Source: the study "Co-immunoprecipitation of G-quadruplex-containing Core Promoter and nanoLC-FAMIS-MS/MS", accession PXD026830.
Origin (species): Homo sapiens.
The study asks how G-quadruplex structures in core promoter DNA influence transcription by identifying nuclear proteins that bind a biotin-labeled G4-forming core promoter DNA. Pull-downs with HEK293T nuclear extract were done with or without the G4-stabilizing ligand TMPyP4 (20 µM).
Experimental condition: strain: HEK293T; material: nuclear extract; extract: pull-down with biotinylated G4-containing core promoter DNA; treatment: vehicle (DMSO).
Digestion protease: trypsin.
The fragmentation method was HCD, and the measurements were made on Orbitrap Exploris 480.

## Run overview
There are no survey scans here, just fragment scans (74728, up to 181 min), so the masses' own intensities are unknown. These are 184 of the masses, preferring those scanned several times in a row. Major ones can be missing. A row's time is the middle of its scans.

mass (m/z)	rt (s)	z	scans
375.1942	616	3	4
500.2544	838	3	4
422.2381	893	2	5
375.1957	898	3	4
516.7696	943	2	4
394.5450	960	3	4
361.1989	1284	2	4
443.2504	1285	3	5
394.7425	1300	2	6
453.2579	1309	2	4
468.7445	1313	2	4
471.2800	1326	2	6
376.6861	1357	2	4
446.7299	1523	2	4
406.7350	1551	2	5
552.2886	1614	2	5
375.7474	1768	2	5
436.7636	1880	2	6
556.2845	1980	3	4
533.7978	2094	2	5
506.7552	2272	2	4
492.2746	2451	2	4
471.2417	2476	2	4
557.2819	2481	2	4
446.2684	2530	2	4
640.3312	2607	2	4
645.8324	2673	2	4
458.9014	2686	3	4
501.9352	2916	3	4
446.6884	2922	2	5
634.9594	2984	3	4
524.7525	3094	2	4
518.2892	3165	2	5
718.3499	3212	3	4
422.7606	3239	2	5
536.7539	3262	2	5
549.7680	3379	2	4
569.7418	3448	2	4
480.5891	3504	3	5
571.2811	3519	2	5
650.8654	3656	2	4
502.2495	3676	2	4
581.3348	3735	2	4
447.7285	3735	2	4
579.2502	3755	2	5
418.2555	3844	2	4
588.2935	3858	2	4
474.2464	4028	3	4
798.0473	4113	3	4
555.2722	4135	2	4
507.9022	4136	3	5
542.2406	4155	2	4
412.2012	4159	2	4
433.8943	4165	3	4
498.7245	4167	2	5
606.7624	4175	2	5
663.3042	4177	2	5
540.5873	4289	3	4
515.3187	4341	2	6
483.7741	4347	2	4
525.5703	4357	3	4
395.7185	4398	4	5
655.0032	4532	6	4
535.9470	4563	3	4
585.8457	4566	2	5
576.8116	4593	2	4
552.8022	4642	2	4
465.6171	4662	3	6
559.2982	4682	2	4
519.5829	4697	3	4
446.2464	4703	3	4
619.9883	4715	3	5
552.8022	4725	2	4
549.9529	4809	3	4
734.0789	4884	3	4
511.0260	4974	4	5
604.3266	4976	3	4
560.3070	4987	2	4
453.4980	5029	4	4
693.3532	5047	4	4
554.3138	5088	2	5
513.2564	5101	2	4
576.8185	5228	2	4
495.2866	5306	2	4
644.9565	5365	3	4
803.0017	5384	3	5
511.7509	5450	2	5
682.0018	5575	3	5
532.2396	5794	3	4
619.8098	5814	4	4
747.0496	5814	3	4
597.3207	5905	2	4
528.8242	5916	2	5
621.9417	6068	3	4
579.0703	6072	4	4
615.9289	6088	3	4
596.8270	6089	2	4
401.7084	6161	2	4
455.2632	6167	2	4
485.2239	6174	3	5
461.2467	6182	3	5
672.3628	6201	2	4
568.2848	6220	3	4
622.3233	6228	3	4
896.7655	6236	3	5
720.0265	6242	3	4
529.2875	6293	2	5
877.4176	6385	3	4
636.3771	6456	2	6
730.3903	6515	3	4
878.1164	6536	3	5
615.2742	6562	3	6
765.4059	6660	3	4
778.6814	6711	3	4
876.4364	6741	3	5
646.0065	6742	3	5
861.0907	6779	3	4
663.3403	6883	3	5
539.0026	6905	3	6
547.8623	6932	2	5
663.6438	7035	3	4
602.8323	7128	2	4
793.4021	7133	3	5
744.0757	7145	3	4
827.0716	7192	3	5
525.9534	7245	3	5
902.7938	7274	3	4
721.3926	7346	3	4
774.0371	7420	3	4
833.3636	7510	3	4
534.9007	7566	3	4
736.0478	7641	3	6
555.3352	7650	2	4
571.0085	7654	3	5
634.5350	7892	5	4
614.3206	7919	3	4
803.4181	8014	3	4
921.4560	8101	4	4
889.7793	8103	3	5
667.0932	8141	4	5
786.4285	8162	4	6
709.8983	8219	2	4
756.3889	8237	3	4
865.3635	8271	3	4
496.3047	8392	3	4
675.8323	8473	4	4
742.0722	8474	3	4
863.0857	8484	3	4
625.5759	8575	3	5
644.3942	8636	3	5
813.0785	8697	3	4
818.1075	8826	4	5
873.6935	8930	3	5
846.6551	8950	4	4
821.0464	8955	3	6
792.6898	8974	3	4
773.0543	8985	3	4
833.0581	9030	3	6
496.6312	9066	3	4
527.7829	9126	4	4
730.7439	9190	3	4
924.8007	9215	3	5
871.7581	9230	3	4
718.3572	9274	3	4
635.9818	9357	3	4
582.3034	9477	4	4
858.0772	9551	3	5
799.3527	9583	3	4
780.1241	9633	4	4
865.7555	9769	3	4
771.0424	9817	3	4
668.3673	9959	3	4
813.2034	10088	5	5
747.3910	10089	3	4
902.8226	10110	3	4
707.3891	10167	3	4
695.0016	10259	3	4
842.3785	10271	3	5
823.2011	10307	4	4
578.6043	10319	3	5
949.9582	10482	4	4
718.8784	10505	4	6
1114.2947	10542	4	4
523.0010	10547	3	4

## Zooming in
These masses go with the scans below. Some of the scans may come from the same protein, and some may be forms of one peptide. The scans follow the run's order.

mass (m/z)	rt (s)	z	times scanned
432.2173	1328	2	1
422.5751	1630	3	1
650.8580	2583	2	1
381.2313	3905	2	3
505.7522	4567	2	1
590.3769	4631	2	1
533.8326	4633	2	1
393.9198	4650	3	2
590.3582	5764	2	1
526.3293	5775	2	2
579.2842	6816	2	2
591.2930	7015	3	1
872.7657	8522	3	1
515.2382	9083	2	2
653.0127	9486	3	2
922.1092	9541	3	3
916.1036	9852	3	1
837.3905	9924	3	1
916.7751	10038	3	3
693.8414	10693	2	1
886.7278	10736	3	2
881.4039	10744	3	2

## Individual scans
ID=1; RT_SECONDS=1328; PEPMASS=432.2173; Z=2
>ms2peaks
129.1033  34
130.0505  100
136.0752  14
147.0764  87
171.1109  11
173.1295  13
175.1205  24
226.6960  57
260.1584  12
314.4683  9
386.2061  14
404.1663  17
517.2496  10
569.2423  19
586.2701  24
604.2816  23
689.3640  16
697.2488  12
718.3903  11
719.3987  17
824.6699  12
Possible sequences:
1. KC(+57.02)DISLQ [firm, 98%]
From: X-ray repair cross-complementing protein 5 (XRCC5, P13010)
What each peak is: 130.0505 = y1-17 | 147.0764 = y1 | 260.1584 = y2 | 404.1663 = b3 | 517.2496 = b4 | 586.2701 = b5-18 | 604.2816 = b5

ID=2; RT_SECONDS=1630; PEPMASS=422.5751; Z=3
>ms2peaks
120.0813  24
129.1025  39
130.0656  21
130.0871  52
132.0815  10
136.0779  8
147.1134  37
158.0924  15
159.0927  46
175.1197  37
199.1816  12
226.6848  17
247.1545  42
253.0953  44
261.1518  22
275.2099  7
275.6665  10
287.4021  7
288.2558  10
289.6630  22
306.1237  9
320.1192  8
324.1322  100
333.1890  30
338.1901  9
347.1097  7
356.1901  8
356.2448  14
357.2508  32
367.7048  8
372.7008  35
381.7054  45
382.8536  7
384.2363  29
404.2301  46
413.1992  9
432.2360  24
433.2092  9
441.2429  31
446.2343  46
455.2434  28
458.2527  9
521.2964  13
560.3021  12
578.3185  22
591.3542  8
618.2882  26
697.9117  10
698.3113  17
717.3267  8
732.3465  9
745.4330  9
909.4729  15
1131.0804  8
Possible sequences:
1. RLGGHGPSFPLK [firm, 99%]
From: X-ray repair cross-complementing protein 5 (XRCC5, P13010)
What each peak is: 120.0813 = imm(F) | 129.1025 = y1-18 | 130.0871 = y1-17 | 147.1134 = y1 | 261.1518 = b5^2+ | 289.6630 = b6^2+ | 338.1901 = b7^2+ | 356.2448 = a4 | 357.2508 = y3 | 372.7008 = b8-18^2+ | 381.7054 = b8^2+ | 384.2363 = b4 | 446.2343 = b9-18^2+ | 455.2434 = b9^2+ | 521.2964 = b5 | 578.3185 = b6 | 591.3542 = y5 | 745.4330 = y7 | 909.4729 = b9

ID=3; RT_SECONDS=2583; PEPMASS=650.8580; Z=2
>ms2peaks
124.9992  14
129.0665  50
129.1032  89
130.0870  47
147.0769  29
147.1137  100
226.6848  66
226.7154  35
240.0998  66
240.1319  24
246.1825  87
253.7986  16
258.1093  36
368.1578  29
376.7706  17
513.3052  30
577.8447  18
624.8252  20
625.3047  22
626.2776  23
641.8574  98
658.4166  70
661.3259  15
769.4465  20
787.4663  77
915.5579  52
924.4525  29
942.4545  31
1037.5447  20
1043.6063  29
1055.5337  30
Possible sequences:
1. EQQKEGLEIVK [firm, 99%]
From: X-ray repair cross-complementing protein 5 (XRCC5, P13010)
What each peak is: 129.1032 = y1-18 | 130.0870 = y1-17 | 147.1137 = y1 | 240.0998 = b2-18 | 246.1825 = y2 | 258.1093 = b2 | 368.1578 = b3-18 | 513.3052 = y9-18^2+ | 625.3047 = b5-18 | 626.2776 = b5-17 | 641.8574 = p-18^2+ | 658.4166 = y6 | 769.4465 = y7-18 | 787.4663 = y7 | 915.5579 = y8 | 924.4525 = b8-18 | 942.4545 = b8 | 1037.5447 = b9-18 | 1043.6063 = y9 | 1055.5337 = b9

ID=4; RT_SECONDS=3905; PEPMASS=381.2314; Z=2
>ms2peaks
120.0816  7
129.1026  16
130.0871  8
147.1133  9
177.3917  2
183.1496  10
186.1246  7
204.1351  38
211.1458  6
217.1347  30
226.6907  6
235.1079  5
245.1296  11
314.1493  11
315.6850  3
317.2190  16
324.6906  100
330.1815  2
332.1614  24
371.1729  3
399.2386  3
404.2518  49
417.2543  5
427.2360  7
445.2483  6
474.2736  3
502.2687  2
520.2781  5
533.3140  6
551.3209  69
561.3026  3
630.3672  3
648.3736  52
Possible sequences:
1. LPFSLGK [good, 95%]
From: X-ray repair cross-complementing protein 5 (XRCC5, P13010) (or a close relative)
What each peak is: 120.0816 = imm(F) | 129.1026 = y1-18 | 130.0871 = y1-17 | 147.1133 = y1 | 183.1496 = a2 | 186.1246 = y2-18 | 204.1351 = y2 | 211.1458 = b2 | 217.1347 = int. PF-28 | 235.1079 = int. FS | 245.1296 = int. PF | 314.1493 = int. PFS-18 | 315.6850 = y6-18^2+ | 317.2190 = y3 | 324.6906 = y6^2+ | 332.1614 = int. PFS | 404.2518 = y4 | 417.2543 = a4 | 427.2360 = b4-18 | 445.2483 = b4 | 502.2687 = int. PFSLG | 533.3140 = y5-18 | 551.3209 = y5 | 630.3672 = y6-18 | 648.3736 = y6

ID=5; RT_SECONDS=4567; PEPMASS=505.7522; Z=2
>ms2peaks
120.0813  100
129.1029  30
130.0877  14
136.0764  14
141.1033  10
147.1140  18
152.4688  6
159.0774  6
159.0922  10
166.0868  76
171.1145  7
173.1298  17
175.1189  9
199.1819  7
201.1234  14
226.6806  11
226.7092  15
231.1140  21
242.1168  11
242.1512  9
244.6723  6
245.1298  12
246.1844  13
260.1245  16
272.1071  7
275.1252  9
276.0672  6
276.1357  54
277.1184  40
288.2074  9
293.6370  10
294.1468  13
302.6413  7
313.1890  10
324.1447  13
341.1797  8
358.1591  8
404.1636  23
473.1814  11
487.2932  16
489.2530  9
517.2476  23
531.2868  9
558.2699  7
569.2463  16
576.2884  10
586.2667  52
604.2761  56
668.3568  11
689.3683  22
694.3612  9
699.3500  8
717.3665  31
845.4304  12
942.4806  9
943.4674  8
Relative to scan 1, this peptide measures about 147.07 Da heavier. Shared peaks include scan 1's b3, b4 and b5. Shifted by that mass: scan 1's y1 to 294.1468 (y2 here).
Possible sequences:
1. KC(+57.02)DISLQF [firm, 98%]
From: X-ray repair cross-complementing protein 5 (XRCC5, P13010)
What each peak is: 120.0813 = imm(F) | 166.0868 = y1 | 173.1298 = int. IS-28 | 201.1234 = int. IS | 242.1512 = int. LQ | 272.1071 = b2-17 | 276.0672 = int. C(+57.02)D | 276.1357 = y2-18 | 277.1184 = y2-17 | 293.6370 = b5-18^2+ | 294.1468 = y2 | 302.6413 = b5^2+ | 404.1636 = b3 | 489.2530 = a4 | 517.2476 = b4 | 576.2884 = a5 | 586.2667 = b5-18 | 604.2761 = b5 | 689.3683 = a6 | 699.3500 = b6-18 | 717.3665 = b6 | 845.4304 = b7

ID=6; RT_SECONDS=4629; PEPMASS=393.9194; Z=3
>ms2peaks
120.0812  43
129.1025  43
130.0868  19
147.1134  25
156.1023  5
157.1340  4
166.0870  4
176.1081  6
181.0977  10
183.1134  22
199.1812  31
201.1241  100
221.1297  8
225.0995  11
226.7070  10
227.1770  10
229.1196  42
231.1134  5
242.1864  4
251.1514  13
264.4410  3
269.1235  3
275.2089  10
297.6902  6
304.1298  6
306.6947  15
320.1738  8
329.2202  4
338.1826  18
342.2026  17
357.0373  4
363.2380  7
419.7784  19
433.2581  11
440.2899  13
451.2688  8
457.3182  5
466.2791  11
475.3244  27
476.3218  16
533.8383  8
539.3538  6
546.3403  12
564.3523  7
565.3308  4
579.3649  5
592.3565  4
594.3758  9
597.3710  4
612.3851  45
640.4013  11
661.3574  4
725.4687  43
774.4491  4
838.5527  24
Possible sequences:
1. LDIIIHSLKK [firm, 99%]
From: X-ray repair cross-complementing protein 5 (XRCC5, P13010)
What each peak is: 129.1025 = y1-18 | 130.0868 = y1-17 | 147.1134 = y1 | 199.1812 = int. II-28 | 201.1241 = a2 | 225.0995 = int. HS | 227.1770 = int. II | 229.1196 = b2 | 242.1864 = int. LK | 251.1514 = int. IH | 275.2089 = y2 | 297.6902 = y5-18^2+ | 306.6947 = y5^2+ | 320.1738 = int. IHS-18 | 329.2202 = int. SLK | 338.1826 = int. IHS | 342.2026 = b3 | 363.2380 = y6^2+ | 419.7784 = y7^2+ | 451.2688 = int. IIHS | 457.3182 = y4-18 | 466.2791 = int. HSLK | 475.3244 = y4 | 476.3218 = y8^2+ | 533.8383 = y9^2+ | 594.3758 = y5-18 | 612.3851 = y5 | 725.4687 = y6 | 774.4491 = b7-18 | 838.5527 = y7

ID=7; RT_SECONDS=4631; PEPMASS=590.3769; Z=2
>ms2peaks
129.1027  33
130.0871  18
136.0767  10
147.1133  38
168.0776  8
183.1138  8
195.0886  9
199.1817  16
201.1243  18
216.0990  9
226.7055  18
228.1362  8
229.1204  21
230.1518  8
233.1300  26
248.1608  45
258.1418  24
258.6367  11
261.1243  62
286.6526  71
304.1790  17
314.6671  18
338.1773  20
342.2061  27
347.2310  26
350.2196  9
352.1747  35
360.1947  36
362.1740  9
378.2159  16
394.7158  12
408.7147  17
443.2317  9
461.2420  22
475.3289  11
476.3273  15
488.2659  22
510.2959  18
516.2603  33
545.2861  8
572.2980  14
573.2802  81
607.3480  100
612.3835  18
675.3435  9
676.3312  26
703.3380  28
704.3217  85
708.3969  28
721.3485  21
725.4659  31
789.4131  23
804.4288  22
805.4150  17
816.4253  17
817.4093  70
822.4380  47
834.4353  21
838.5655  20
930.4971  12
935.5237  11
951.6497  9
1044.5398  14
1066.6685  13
Same neutral mass as scan 6, in a different charge state and at about the same time. Shared peaks include that scan's b2, b3, y1, y4, y5, y6, y7 and y8^2+.
Possible sequences:
1. LDIIIHSLKK [firm, 99%]
From: X-ray repair cross-complementing protein 5 (XRCC5, P13010)
What each peak is: 129.1027 = y1-18 | 130.0871 = y1-17 | 147.1133 = y1 | 201.1243 = a2 | 229.1204 = b2 | 342.2061 = b3 | 475.3289 = y4 | 476.3273 = y8^2+ | 612.3835 = y5 | 725.4659 = y6 | 838.5655 = y7 | 951.6497 = y8 | 1066.6685 = y9

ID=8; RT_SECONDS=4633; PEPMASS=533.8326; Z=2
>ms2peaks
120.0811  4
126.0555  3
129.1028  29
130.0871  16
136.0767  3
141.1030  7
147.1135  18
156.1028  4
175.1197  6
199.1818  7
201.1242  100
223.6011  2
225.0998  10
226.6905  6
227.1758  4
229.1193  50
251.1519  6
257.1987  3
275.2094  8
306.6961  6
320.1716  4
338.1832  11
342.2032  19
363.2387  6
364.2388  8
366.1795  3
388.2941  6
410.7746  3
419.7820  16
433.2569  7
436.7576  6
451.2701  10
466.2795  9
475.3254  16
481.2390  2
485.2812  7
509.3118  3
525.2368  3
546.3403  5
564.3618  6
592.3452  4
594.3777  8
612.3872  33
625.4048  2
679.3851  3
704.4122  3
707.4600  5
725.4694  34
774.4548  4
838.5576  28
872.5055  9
Compared with scan 6, the neutral mass is about 113.09 Da lighter. The peaks in common include that scan's y2, y4, y5, y5^2+, y6, y6^2+, y7 and y7^2+. Shifted by that mass: scan 6's b3 to 229.1193 (b2 here).
Possible sequences:
1. DIIIHSLKK [firm, 99%]
From: X-ray repair cross-complementing protein 5 (XRCC5, P13010)
What each peak is: 129.1028 = y1-18 | 130.0871 = y1-17 | 147.1135 = y1 | 199.1818 = int. II-28 | 201.1242 = a2 | 225.0998 = int. HS | 227.1758 = int. II | 229.1193 = b2 | 251.1519 = int. IH | 257.1987 = y2-18 | 275.2094 = y2 | 306.6961 = y5^2+ | 320.1716 = int. IHS-18 | 338.1832 = int. IHS | 342.2032 = b3 | 363.2387 = y6^2+ | 364.2388 = int. IIH | 388.2941 = y3 | 410.7746 = y7-18^2+ | 419.7820 = y7^2+ | 451.2701 = int. IIHS | 466.2795 = int. HSLK | 475.3254 = y4 | 592.3452 = b5 | 594.3777 = y5-18 | 612.3872 = y5 | 679.3851 = b6 | 707.4600 = y6-18 | 725.4694 = y6 | 774.4548 = b7-18 | 838.5576 = y7

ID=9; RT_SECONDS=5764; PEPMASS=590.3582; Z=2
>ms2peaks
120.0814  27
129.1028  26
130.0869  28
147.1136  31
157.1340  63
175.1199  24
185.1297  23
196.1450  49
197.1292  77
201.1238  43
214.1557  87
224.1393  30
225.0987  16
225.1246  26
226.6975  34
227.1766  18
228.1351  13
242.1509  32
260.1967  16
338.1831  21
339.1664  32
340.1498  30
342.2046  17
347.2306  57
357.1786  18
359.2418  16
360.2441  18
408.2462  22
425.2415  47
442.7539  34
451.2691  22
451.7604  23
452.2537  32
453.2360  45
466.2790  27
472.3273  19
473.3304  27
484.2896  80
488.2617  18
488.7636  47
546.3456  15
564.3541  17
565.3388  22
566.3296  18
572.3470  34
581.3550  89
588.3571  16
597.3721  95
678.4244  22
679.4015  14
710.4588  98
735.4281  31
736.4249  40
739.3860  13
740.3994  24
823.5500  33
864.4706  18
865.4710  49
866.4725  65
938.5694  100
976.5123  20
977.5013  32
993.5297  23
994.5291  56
Possible sequences:
1. QLDIIIHSLK [firm, 99%]
From: X-ray repair cross-complementing protein 5 (XRCC5, P13010)
What each peak is: 129.1028 = y1-18 | 130.0869 = y1-17 | 147.1136 = y1 | 201.1238 = int. SL | 214.1557 = a2 | 224.1393 = b2-18 | 225.0987 = int. HS | 225.1246 = b2-17 | 227.1766 = int. II | 242.1509 = b2 | 260.1967 = y2 | 338.1831 = int. IHS | 339.1664 = b3-18 | 340.1498 = b3-17 | 342.2046 = int. LDI | 347.2306 = y3 | 357.1786 = b3 | 408.2462 = b7-18^2+ | 451.2691 = int. IIHS | 451.7604 = b8-18^2+ | 452.2537 = b4-18 | 453.2360 = b4-17 | 466.2790 = y4-18 | 484.2896 = y4 | 565.3388 = b5-18 | 581.3550 = p-18^2+ | 597.3721 = y5 | 678.4244 = b6-18 | 679.4015 = b6-17 | 710.4588 = y6 | 823.5500 = y7 | 938.5694 = y8

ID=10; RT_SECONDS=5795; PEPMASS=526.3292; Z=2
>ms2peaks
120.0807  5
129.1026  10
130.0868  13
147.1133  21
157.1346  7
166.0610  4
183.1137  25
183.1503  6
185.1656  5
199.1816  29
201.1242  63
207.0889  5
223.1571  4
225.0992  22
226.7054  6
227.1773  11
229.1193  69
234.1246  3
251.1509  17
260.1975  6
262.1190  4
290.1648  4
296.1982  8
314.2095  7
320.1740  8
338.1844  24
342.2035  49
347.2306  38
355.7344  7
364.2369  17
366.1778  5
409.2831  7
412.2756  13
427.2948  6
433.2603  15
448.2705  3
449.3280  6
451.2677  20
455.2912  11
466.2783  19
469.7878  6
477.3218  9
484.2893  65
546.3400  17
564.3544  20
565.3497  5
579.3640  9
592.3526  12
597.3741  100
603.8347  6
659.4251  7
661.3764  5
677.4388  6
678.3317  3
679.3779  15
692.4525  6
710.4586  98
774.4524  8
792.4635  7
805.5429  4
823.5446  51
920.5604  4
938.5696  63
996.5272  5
Relative to scan 9, the neutral mass is about 128.06 Da lighter. Shared peaks include scan 9's y1, y2, y3, y4, y5, y6, y7 and y8. Shifted by that mass: scan 9's b3 to 229.1193 (b2 here).
Possible sequences:
1. LDIIIHSLK [firm, 99%]
From: X-ray repair cross-complementing protein 5 (XRCC5, P13010)
What each peak is: 129.1026 = y1-18 | 130.0868 = y1-17 | 147.1133 = y1 | 199.1816 = int. II-28 | 201.1242 = a2 | 207.0889 = int. HS-18 | 223.1571 = int. IH-28 | 225.0992 = int. HS | 227.1773 = int. II | 229.1193 = b2 | 251.1509 = int. IH | 260.1975 = y2 | 314.2095 = a3 | 320.1740 = int. IHS-18 | 338.1844 = int. IHS | 342.2035 = b3 | 347.2306 = y3 | 355.7344 = y6^2+ | 364.2369 = int. IIH | 412.2756 = y7^2+ | 427.2948 = a4 | 451.2677 = int. IIHS | 455.2912 = b4 | 466.2783 = y4-18 | 469.7878 = y8^2+ | 477.3218 = int. IIIH | 484.2893 = y4 | 579.3640 = y5-18 | 597.3741 = y5 | 692.4525 = y6-18 | 710.4586 = y6 | 774.4524 = b7-18 | 792.4635 = b7 | 823.5446 = y7 | 920.5604 = y8-18 | 938.5696 = y8

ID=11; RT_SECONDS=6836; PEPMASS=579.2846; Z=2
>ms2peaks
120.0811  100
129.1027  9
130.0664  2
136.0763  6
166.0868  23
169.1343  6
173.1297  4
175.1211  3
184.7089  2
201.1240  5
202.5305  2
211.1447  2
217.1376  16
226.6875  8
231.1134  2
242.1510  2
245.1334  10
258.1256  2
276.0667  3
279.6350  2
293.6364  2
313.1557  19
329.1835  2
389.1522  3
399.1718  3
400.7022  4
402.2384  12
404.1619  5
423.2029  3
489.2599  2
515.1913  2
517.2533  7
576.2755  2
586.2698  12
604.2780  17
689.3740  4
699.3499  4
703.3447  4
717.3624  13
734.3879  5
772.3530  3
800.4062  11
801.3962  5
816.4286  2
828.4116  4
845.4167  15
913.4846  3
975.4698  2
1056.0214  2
Against scan 5, the neutral mass is about 147.06 Da heavier. The peaks in common include scan 5's b3, b5, b6, b7 and y1.
Possible sequences:
1. KC(+57.02)DISLQFF [firm, 99%]
From: X-ray repair cross-complementing protein 5 (XRCC5, P13010)
What each peak is: 120.0811 = imm(F) | 166.0868 = y1 | 173.1297 = int. IS-28 | 201.1240 = int. IS | 242.1510 = int. LQ | 276.0667 = int. C(+57.02)D | 293.6364 = b5-18^2+ | 313.1557 = y2 | 329.1835 = int. SLQ | 389.1522 = int. C(+57.02)DI | 404.1619 = b3 | 423.2029 = y3-18 | 586.2698 = b5-18 | 604.2780 = b5 | 699.3499 = b6-18 | 717.3624 = b6 | 845.4167 = b7 | 975.4698 = b8-17

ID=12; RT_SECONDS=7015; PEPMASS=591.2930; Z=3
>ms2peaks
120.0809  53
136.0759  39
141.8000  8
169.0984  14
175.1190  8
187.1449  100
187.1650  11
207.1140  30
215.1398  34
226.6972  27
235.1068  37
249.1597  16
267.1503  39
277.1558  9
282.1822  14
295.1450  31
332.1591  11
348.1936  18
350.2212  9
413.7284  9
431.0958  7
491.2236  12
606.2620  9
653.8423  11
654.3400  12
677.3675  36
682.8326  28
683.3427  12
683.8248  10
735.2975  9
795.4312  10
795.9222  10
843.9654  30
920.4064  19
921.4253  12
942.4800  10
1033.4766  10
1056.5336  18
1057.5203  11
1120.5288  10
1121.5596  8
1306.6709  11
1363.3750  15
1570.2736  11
Possible sequences:
1. FFLPFSLGKEDGSGDR [firm, 99%]
From: X-ray repair cross-complementing protein 5 (XRCC5, P13010)
What each peak is: 120.0809 = imm(F) | 175.1190 = y1 | 267.1503 = a2 | 295.1450 = b2 | 332.1591 = int. PFS | 348.1936 = int. FSL | 491.2236 = y5 | 682.8326 = y13^2+ | 735.2975 = y7 | 920.4064 = y9 | 1033.4766 = y10 | 1120.5288 = y11

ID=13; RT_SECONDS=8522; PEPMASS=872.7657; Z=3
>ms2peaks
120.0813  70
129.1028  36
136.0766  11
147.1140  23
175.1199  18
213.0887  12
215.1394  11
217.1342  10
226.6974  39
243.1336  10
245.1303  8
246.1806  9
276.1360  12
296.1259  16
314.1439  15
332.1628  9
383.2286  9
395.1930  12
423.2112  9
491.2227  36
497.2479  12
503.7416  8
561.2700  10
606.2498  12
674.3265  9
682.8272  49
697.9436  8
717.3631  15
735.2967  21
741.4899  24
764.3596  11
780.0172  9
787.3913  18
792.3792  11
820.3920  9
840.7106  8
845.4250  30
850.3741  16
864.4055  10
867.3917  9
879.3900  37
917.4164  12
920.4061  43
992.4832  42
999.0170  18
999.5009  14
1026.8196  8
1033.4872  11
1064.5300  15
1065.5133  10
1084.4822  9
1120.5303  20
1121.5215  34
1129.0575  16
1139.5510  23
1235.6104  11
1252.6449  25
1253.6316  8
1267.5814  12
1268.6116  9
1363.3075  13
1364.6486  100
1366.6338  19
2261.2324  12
Relative to scan 12, this peptide measures about 844.42 Da heavier. The peaks in common include scan 12's y1, y5, y7, y9, y10, y11 and y13^2+. Moved by the same mass: scan 12's b2 to 1139.5510 (b9 here).
Possible sequences:
1. KC(+57.02)DISLQFFLPFSLGKEDGSGDR [firm, 99%]
From: X-ray repair cross-complementing protein 5 (XRCC5, P13010)
What each peak is: 120.0813 = imm(F) | 175.1199 = y1 | 217.1342 = int. PF-28 | 245.1303 = int. PF | 276.1360 = int. QF | 332.1628 = int. PFS | 423.2112 = b7^2+ | 491.2227 = y5 | 561.2700 = b9-18^2+ | 606.2498 = y6 | 682.8272 = y13^2+ | 717.3631 = b6 | 735.2967 = y7 | 845.4250 = b7 | 920.4061 = y9 | 992.4832 = b8 | 1033.4872 = y10 | 1120.5303 = y11 | 1139.5510 = b9 | 1235.6104 = b10-17 | 1252.6449 = b10 | 1267.5814 = y12 | 1364.6486 = y13

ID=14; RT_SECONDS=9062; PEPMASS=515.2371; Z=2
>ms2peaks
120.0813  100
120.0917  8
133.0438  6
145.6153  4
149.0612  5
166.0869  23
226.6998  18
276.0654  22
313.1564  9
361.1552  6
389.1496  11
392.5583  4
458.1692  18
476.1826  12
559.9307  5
Against scan 11, the neutral mass is about 128.09 Da lighter. Recurring here: scan 11's y1 and y2. Shifted by that mass: that scan's b3 to 276.0654 (b2 here), b5 to 476.1826 (b4 here).
Possible sequences:
1. C(+57.02)DISLQFF [firm, 99%]
From: X-ray repair cross-complementing protein 5 (XRCC5, P13010)
What each peak is: 120.0813 = imm(F) | 133.0438 = a1 | 166.0869 = y1 | 276.0654 = b2 | 313.1564 = y2 | 361.1552 = a3 | 389.1496 = b3 | 458.1692 = b4-18 | 476.1826 = b4

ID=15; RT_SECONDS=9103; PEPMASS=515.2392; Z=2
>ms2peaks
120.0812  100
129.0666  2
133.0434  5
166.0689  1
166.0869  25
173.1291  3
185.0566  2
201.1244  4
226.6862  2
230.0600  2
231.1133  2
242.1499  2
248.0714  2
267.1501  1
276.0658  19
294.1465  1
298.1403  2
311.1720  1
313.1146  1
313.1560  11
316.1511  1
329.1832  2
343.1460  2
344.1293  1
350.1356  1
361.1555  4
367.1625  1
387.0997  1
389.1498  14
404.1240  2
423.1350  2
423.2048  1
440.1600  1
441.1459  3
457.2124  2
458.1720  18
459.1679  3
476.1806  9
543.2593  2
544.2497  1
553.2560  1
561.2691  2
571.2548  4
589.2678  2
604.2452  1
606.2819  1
Same precursor as scan 14. Recurring here: that scan's b2, b3, b4, y1 and y2.
Possible sequences:
1. C(+57.02)DISLQFF [firm, 99%]
From: X-ray repair cross-complementing protein 5 (XRCC5, P13010)
What each peak is: 120.0812 = imm(F) | 133.0434 = a1 | 166.0869 = y1 | 173.1291 = int. IS-28 | 201.1244 = int. IS | 242.1499 = int. LQ | 248.0714 = a2 | 276.0658 = b2 | 298.1403 = int. DIS-18 | 311.1720 = int. SLQ-18 | 313.1560 = y2 | 316.1511 = int. DIS | 329.1832 = int. SLQ | 361.1555 = a3 | 389.1498 = b3 | 423.2048 = y3-18 | 458.1720 = b4-18 | 476.1806 = b4 | 561.2691 = a5 | 571.2548 = b5-18 | 589.2678 = b5

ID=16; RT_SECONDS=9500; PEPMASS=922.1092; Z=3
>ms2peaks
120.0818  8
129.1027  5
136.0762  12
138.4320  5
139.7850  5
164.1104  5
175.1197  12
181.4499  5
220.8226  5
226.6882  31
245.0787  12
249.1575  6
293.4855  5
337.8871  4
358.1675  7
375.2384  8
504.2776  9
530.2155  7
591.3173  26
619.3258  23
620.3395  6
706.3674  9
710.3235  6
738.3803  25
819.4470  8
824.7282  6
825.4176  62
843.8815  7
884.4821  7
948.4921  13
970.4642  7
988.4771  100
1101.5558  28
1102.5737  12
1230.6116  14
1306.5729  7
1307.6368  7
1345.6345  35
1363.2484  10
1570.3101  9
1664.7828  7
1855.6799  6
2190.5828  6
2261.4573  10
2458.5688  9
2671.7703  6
Possible sequences:
1. KM(+15.99)VMISLEGEDGLDEIYSFSESLR [tentative, 55%]
2. KMVM(+15.99)ISLEGEDGLDEIYSFSESLR [tentative, 45%]
From: X-ray repair cross-complementing protein 5 (XRCC5, P13010)
What each peak is under the best match: 120.0818 = imm(F) | 136.0762 = imm(Y) | 175.1197 = y1 | 245.0787 = int. ED | 375.2384 = y3 | 504.2776 = y4 | 591.3173 = y5 | 619.3258 = b5 | 706.3674 = b6 | 738.3803 = y6 | 819.4470 = b7 | 825.4176 = y7 | 948.4921 = b8 | 970.4642 = b17^2+ | 988.4771 = y8 | 1101.5558 = y9 | 1230.6116 = y10 | 1345.6345 = y11

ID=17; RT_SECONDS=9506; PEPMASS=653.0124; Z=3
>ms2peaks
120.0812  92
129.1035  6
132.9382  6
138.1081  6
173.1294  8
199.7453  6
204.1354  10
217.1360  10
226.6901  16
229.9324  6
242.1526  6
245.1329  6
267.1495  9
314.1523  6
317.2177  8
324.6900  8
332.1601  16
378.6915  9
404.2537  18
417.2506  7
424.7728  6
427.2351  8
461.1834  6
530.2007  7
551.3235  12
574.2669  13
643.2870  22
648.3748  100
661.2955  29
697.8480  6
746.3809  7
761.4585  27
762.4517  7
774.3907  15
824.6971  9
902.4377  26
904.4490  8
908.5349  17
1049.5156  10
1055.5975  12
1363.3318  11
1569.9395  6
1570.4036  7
Possible sequences:
1. (+57.02)-KC(+57.02)DISLQFFLPFSLGK [tentative, 45%]
2. KC(+57.02)D(+57.02)ISLQFFLPFSLGK [speculative, 25%]
3. K(+57.02)C(+57.02)DISLQFFLPFSLGK [speculative, 5%]
4. none of these [speculative, 25%]
From: X-ray repair cross-complementing protein 5 (XRCC5, P13010), if the peptide is right
What each peak is under the best match: 120.0812 = imm(F) | 129.1035 = y1-18 | 204.1354 = y2 | 242.1526 = int. LQ | 314.1523 = int. PFS-18 | 317.2177 = y3 | 324.6900 = y6^2+ | 332.1601 = int. PFS | 378.6915 = b6-18^2+ | 404.2537 = y4 | 461.1834 = b3 | 551.3235 = y5 | 574.2669 = b4 | 643.2870 = b5-18 | 648.3748 = y6 | 661.2955 = b5 | 761.4585 = y7 | 774.3907 = b6 | 902.4377 = b7 | 908.5349 = y8 | 1049.5156 = b8 | 1055.5975 = y9

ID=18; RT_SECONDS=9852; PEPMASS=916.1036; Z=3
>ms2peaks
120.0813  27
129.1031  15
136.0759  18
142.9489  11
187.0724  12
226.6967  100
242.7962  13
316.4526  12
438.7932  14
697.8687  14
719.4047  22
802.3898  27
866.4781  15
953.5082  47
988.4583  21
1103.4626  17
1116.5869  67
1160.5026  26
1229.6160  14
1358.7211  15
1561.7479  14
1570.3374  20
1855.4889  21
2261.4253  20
Possible sequences:
1. MVM(+15.99)IS(-18.01)LEGEDGLDEIYSFSESLRK [speculative, 15%]
2. M(+15.99)VMIS(-18.01)LEGEDGLDEIYSFSESLRK [speculative, 10%]
3. M(+15.99)VMISLE(-18.01)GEDGLDEIYSFSESLRK [speculative, 5%]
4. none of these [fair, 70%]
From: X-ray repair cross-complementing protein 5 (XRCC5, P13010), if the peptide is right
What each peak is under the best match: 120.0813 = imm(F) | 129.1031 = y1-18 | 136.0759 = imm(Y) | 187.0724 = int. EG | 719.4047 = y6 | 802.3898 = b7 | 866.4781 = y7 | 953.5082 = y8 | 988.4583 = b9 | 1103.4626 = b10 | 1116.5869 = y9 | 1160.5026 = b11 | 1358.7211 = y11

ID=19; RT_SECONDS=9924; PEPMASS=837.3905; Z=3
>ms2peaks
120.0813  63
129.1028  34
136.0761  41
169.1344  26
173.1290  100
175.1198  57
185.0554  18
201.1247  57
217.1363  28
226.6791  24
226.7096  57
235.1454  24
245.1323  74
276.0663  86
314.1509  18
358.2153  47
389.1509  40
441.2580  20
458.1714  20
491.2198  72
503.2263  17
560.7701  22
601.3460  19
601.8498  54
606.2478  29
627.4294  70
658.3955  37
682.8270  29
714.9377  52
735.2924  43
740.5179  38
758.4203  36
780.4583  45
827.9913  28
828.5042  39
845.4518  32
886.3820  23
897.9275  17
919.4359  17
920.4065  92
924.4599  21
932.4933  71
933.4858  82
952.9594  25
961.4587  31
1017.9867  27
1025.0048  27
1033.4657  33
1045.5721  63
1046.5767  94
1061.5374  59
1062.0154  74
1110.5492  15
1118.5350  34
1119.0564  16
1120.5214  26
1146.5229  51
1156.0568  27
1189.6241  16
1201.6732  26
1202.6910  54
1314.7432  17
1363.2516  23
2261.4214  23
Possible sequences: no reliable match

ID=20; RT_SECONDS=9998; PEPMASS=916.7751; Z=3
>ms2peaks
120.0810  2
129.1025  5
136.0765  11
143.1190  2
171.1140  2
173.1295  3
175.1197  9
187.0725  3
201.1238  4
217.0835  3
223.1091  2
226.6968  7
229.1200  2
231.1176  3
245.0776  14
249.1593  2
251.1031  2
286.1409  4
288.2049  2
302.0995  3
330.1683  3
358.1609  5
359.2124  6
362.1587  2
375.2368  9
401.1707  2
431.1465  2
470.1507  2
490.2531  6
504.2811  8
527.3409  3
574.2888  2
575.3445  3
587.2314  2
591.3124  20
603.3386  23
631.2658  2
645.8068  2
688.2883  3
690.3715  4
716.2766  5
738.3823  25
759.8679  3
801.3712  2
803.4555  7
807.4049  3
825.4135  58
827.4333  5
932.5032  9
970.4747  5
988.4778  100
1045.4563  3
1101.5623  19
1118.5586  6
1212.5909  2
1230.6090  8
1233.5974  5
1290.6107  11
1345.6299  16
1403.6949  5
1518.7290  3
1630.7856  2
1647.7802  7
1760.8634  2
Possible sequences:
1. KMVMISLEGEDGLDEIYSFSESLR [firm, 99%]
From: X-ray repair cross-complementing protein 5 (XRCC5, P13010)
What each peak is: 120.0810 = imm(F) | 136.0765 = imm(Y) | 143.1190 = int. GL-28 | 171.1140 = int. GL | 173.1295 = int. IS-28 | 175.1197 = y1 | 187.0725 = int. EG | 201.1238 = int. IS | 217.0835 = int. SE | 223.1091 = int. YS-28 | 229.1200 = int. LD | 231.1176 = int. MV | 245.0776 = int. ED | 251.1031 = int. YS | 286.1409 = int. DGL | 288.2049 = y2 | 302.0995 = int. GED | 330.1683 = int. SLE | 358.1609 = int. LDE | 359.2124 = b3 | 362.1587 = int. MVM | 375.2368 = y3 | 401.1707 = int. DGLD | 431.1465 = int. EGED | 490.2531 = b4 | 504.2811 = y4 | 574.2888 = y5-17 | 575.3445 = a5 | 591.3124 = y5 | 603.3386 = b5 | 645.8068 = b12^2+ | 690.3715 = b6 | 738.3823 = y6 | 759.8679 = b14^2+ | 803.4555 = b7 | 807.4049 = y7-18 | 825.4135 = y7 | 932.5032 = b8 | 970.4747 = y8-18 | 988.4778 = y8 | 1101.5623 = y9 | 1118.5586 = b10 | 1212.5909 = y10-18 | 1230.6090 = y10 | 1233.5974 = b11 | 1290.6107 = b12 | 1345.6299 = y11 | 1403.6949 = b13 | 1518.7290 = b14 | 1630.7856 = y14 | 1647.7802 = b15 | 1760.8634 = b16

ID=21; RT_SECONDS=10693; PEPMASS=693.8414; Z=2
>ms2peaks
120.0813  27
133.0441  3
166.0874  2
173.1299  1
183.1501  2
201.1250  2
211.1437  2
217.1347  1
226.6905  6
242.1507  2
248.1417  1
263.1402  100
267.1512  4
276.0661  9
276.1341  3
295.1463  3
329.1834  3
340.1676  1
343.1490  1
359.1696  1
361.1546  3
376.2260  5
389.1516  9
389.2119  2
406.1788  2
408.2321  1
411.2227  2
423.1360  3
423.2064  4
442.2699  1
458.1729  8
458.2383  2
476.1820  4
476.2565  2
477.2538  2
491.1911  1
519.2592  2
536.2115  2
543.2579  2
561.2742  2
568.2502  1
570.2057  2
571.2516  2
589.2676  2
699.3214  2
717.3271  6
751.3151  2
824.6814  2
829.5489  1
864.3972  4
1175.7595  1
Against scan 15, this peptide measures about 357.20 Da heavier. Shared peaks include that scan's b2, b3, b4, b5 and y1.
Possible sequences:
1. C(+57.02)DISLQFFLPF [firm, 99%]
From: X-ray repair cross-complementing protein 5 (XRCC5, P13010)
What each peak is: 120.0813 = imm(F) | 133.0441 = a1 | 166.0874 = y1 | 173.1299 = int. IS-28 | 183.1501 = int. LP-28 | 201.1250 = int. IS | 211.1437 = int. LP | 242.1507 = int. LQ | 248.1417 = int. QF-28 | 263.1402 = y2 | 267.1512 = int. FF-28 | 276.0661 = b2 | 276.1341 = int. QF | 295.1463 = int. FF | 329.1834 = int. SLQ | 361.1546 = a3 | 376.2260 = y3 | 389.1516 = b3 | 408.2321 = int. FFL | 423.2064 = int. QFF | 442.2699 = int. ISLQ | 458.1729 = b4-18 | 476.1820 = b4 | 476.2565 = int. SLQF | 561.2742 = a5 | 571.2516 = b5-18 | 589.2676 = b5 | 699.3214 = b6-18 | 717.3271 = b6 | 864.3972 = b7

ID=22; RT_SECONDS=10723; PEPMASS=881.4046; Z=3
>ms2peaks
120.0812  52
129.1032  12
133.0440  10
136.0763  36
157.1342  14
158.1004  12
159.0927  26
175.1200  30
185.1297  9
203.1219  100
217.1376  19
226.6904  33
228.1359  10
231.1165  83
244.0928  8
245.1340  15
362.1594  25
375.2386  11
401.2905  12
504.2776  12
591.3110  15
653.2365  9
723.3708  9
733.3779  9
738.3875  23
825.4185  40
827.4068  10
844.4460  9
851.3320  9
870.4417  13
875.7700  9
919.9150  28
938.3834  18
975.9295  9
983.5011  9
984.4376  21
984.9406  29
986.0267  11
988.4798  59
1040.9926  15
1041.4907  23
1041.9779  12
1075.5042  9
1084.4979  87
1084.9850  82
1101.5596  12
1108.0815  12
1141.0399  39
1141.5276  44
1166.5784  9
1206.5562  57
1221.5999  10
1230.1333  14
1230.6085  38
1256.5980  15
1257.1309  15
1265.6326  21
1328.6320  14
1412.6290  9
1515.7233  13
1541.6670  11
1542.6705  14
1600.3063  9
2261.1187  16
Against scan 20, the neutral mass is about 106.11 Da lighter. The peaks in common include that scan's y3, y4, y5, y6, y7, y8, y9 and y10. Moved by the same mass: that scan's b14 to 1412.6290 (b13 here), b15 to 1541.6670 (b14 here).
Possible sequences:
1. MVMISLEGEDGLDEIYSFSESLR and a sodium ion in place of a proton (+21.982 Da), position not fixed by the fragments [good, 90%]
From: X-ray repair cross-complementing protein 5 (XRCC5, P13010)
What each peak is: 120.0812 = imm(F) | 136.0763 = imm(Y) | 175.1200 = y1 | 203.1219 = a2 | 217.1376 = int. MI-28 | 231.1165 = b2 | 245.1340 = int. MI | 362.1594 = b3 | 375.2386 = y3 | 504.2776 = y4 | 591.3110 = y5 | 738.3875 = y6 | 825.4185 = y7 | 919.9150 = y16^2+ | 975.9295 = y17-17^2+ | 984.4376 = y17^2+ | 984.9406 = y17^2+ isotope | 988.4798 = y8 | 1040.9926 = y18^2+ | 1041.4907 = y18^2+ isotope | 1075.5042 = y19-18^2+ | 1084.4979 = y19^2+ | 1101.5596 = y9 | 1141.0399 = y20^2+ | 1206.5562 = y21^2+ | 1230.6085 = y10 | 1328.6320 = y11-17 | 1412.6290 = b13 | 1515.7233 = y13 | 1541.6670 = b14 | 1542.6705 = b14 isotope

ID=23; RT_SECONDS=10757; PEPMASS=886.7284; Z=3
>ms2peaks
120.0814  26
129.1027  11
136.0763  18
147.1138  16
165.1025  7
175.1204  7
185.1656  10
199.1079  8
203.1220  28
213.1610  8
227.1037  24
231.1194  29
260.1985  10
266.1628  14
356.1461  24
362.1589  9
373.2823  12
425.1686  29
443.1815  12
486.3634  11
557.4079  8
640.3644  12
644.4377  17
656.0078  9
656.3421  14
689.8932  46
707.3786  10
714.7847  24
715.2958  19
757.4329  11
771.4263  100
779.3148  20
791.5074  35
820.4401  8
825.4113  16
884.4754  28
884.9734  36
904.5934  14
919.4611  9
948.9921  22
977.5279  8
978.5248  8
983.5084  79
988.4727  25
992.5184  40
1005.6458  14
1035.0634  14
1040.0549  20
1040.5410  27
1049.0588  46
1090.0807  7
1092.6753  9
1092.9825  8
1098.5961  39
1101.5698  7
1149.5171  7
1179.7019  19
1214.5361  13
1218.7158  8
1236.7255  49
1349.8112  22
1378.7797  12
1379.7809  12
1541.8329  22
Possible sequences:
1. MVMISLEGEDGLDEIYSFSESLR plus a potassium ion in place of a proton (+37.956 Da), site not determined [tentative, 40%]
2. none of these [tentative, 60%]
From: X-ray repair cross-complementing protein 5 (XRCC5, P13010), if the peptide is right
What each peak is: 120.0814 = imm(F) | 136.0763 = imm(Y) | 175.1204 = y1 | 203.1220 = a2 | 231.1194 = b2 | 362.1589 = b3 | 825.4113 = y7 | 988.4727 = y8 | 1101.5698 = y9 | 1214.5361 = y21^2+

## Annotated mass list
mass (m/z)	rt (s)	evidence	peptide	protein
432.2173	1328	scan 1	KC(+57.02)DISLQ	XRCC5
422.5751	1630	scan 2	RLGGHGPSFPLK	XRCC5
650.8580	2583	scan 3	EQQKEGLEIVK	XRCC5
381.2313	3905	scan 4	LPFSLGK	XRCC5 (or a close relative)
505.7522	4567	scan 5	KC(+57.02)DISLQF	XRCC5
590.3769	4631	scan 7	LDIIIHSLKK	XRCC5
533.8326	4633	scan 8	DIIIHSLKK	XRCC5
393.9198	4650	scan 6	LDIIIHSLKK	XRCC5
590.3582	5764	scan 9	QLDIIIHSLK	XRCC5
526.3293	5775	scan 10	LDIIIHSLK	XRCC5
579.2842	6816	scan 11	KC(+57.02)DISLQFF	XRCC5
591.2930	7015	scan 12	FFLPFSLGKEDGSGDR	XRCC5
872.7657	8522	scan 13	KC(+57.02)DISLQFFLPFSLGKEDGSGDR	XRCC5
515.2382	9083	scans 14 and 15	C(+57.02)DISLQFF	XRCC5
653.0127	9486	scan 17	(+57.02)-KC(+57.02)DISLQFFLPFSLGK (only a guess)	XRCC5, if the peptide is right
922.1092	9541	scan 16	KM(+15.99)VMISLEGEDGLDEIYSFSESLR (site uncertain)	XRCC5
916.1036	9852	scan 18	MVM(+15.99)IS(-18.01)LEGEDGLDEIYSFSESLRK (only a guess)	XRCC5, if the peptide is right
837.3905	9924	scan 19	unknown	-
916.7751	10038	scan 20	KMVMISLEGEDGLDEIYSFSESLR	XRCC5
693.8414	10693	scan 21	C(+57.02)DISLQFFLPF	XRCC5
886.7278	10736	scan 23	MVMISLEGEDGLDEIYSFSESLR + a potassium ion in place of a proton (+37.956 Da) (site open) (only a guess)	XRCC5, if the peptide is right
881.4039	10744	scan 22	MVMISLEGEDGLDEIYSFSESLR with a sodium ion in place of a proton (+21.982 Da); the site is not settled	XRCC5

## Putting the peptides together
- Scans 1, 2, 3, 4, 5, 6, 7, 8, 9, 10, 11, 12, 13, 14, 15, 16, 20, 21 and 22: 16 peptides of X-ray repair cross-complementing protein 5 (XRCC5, P13010). These scans cover residues 146-178, 184-195 and 199-232 of its 732 residues. 1 of the peptides could also come from a close relative. Scans 17, 18 and 23 may belong here too.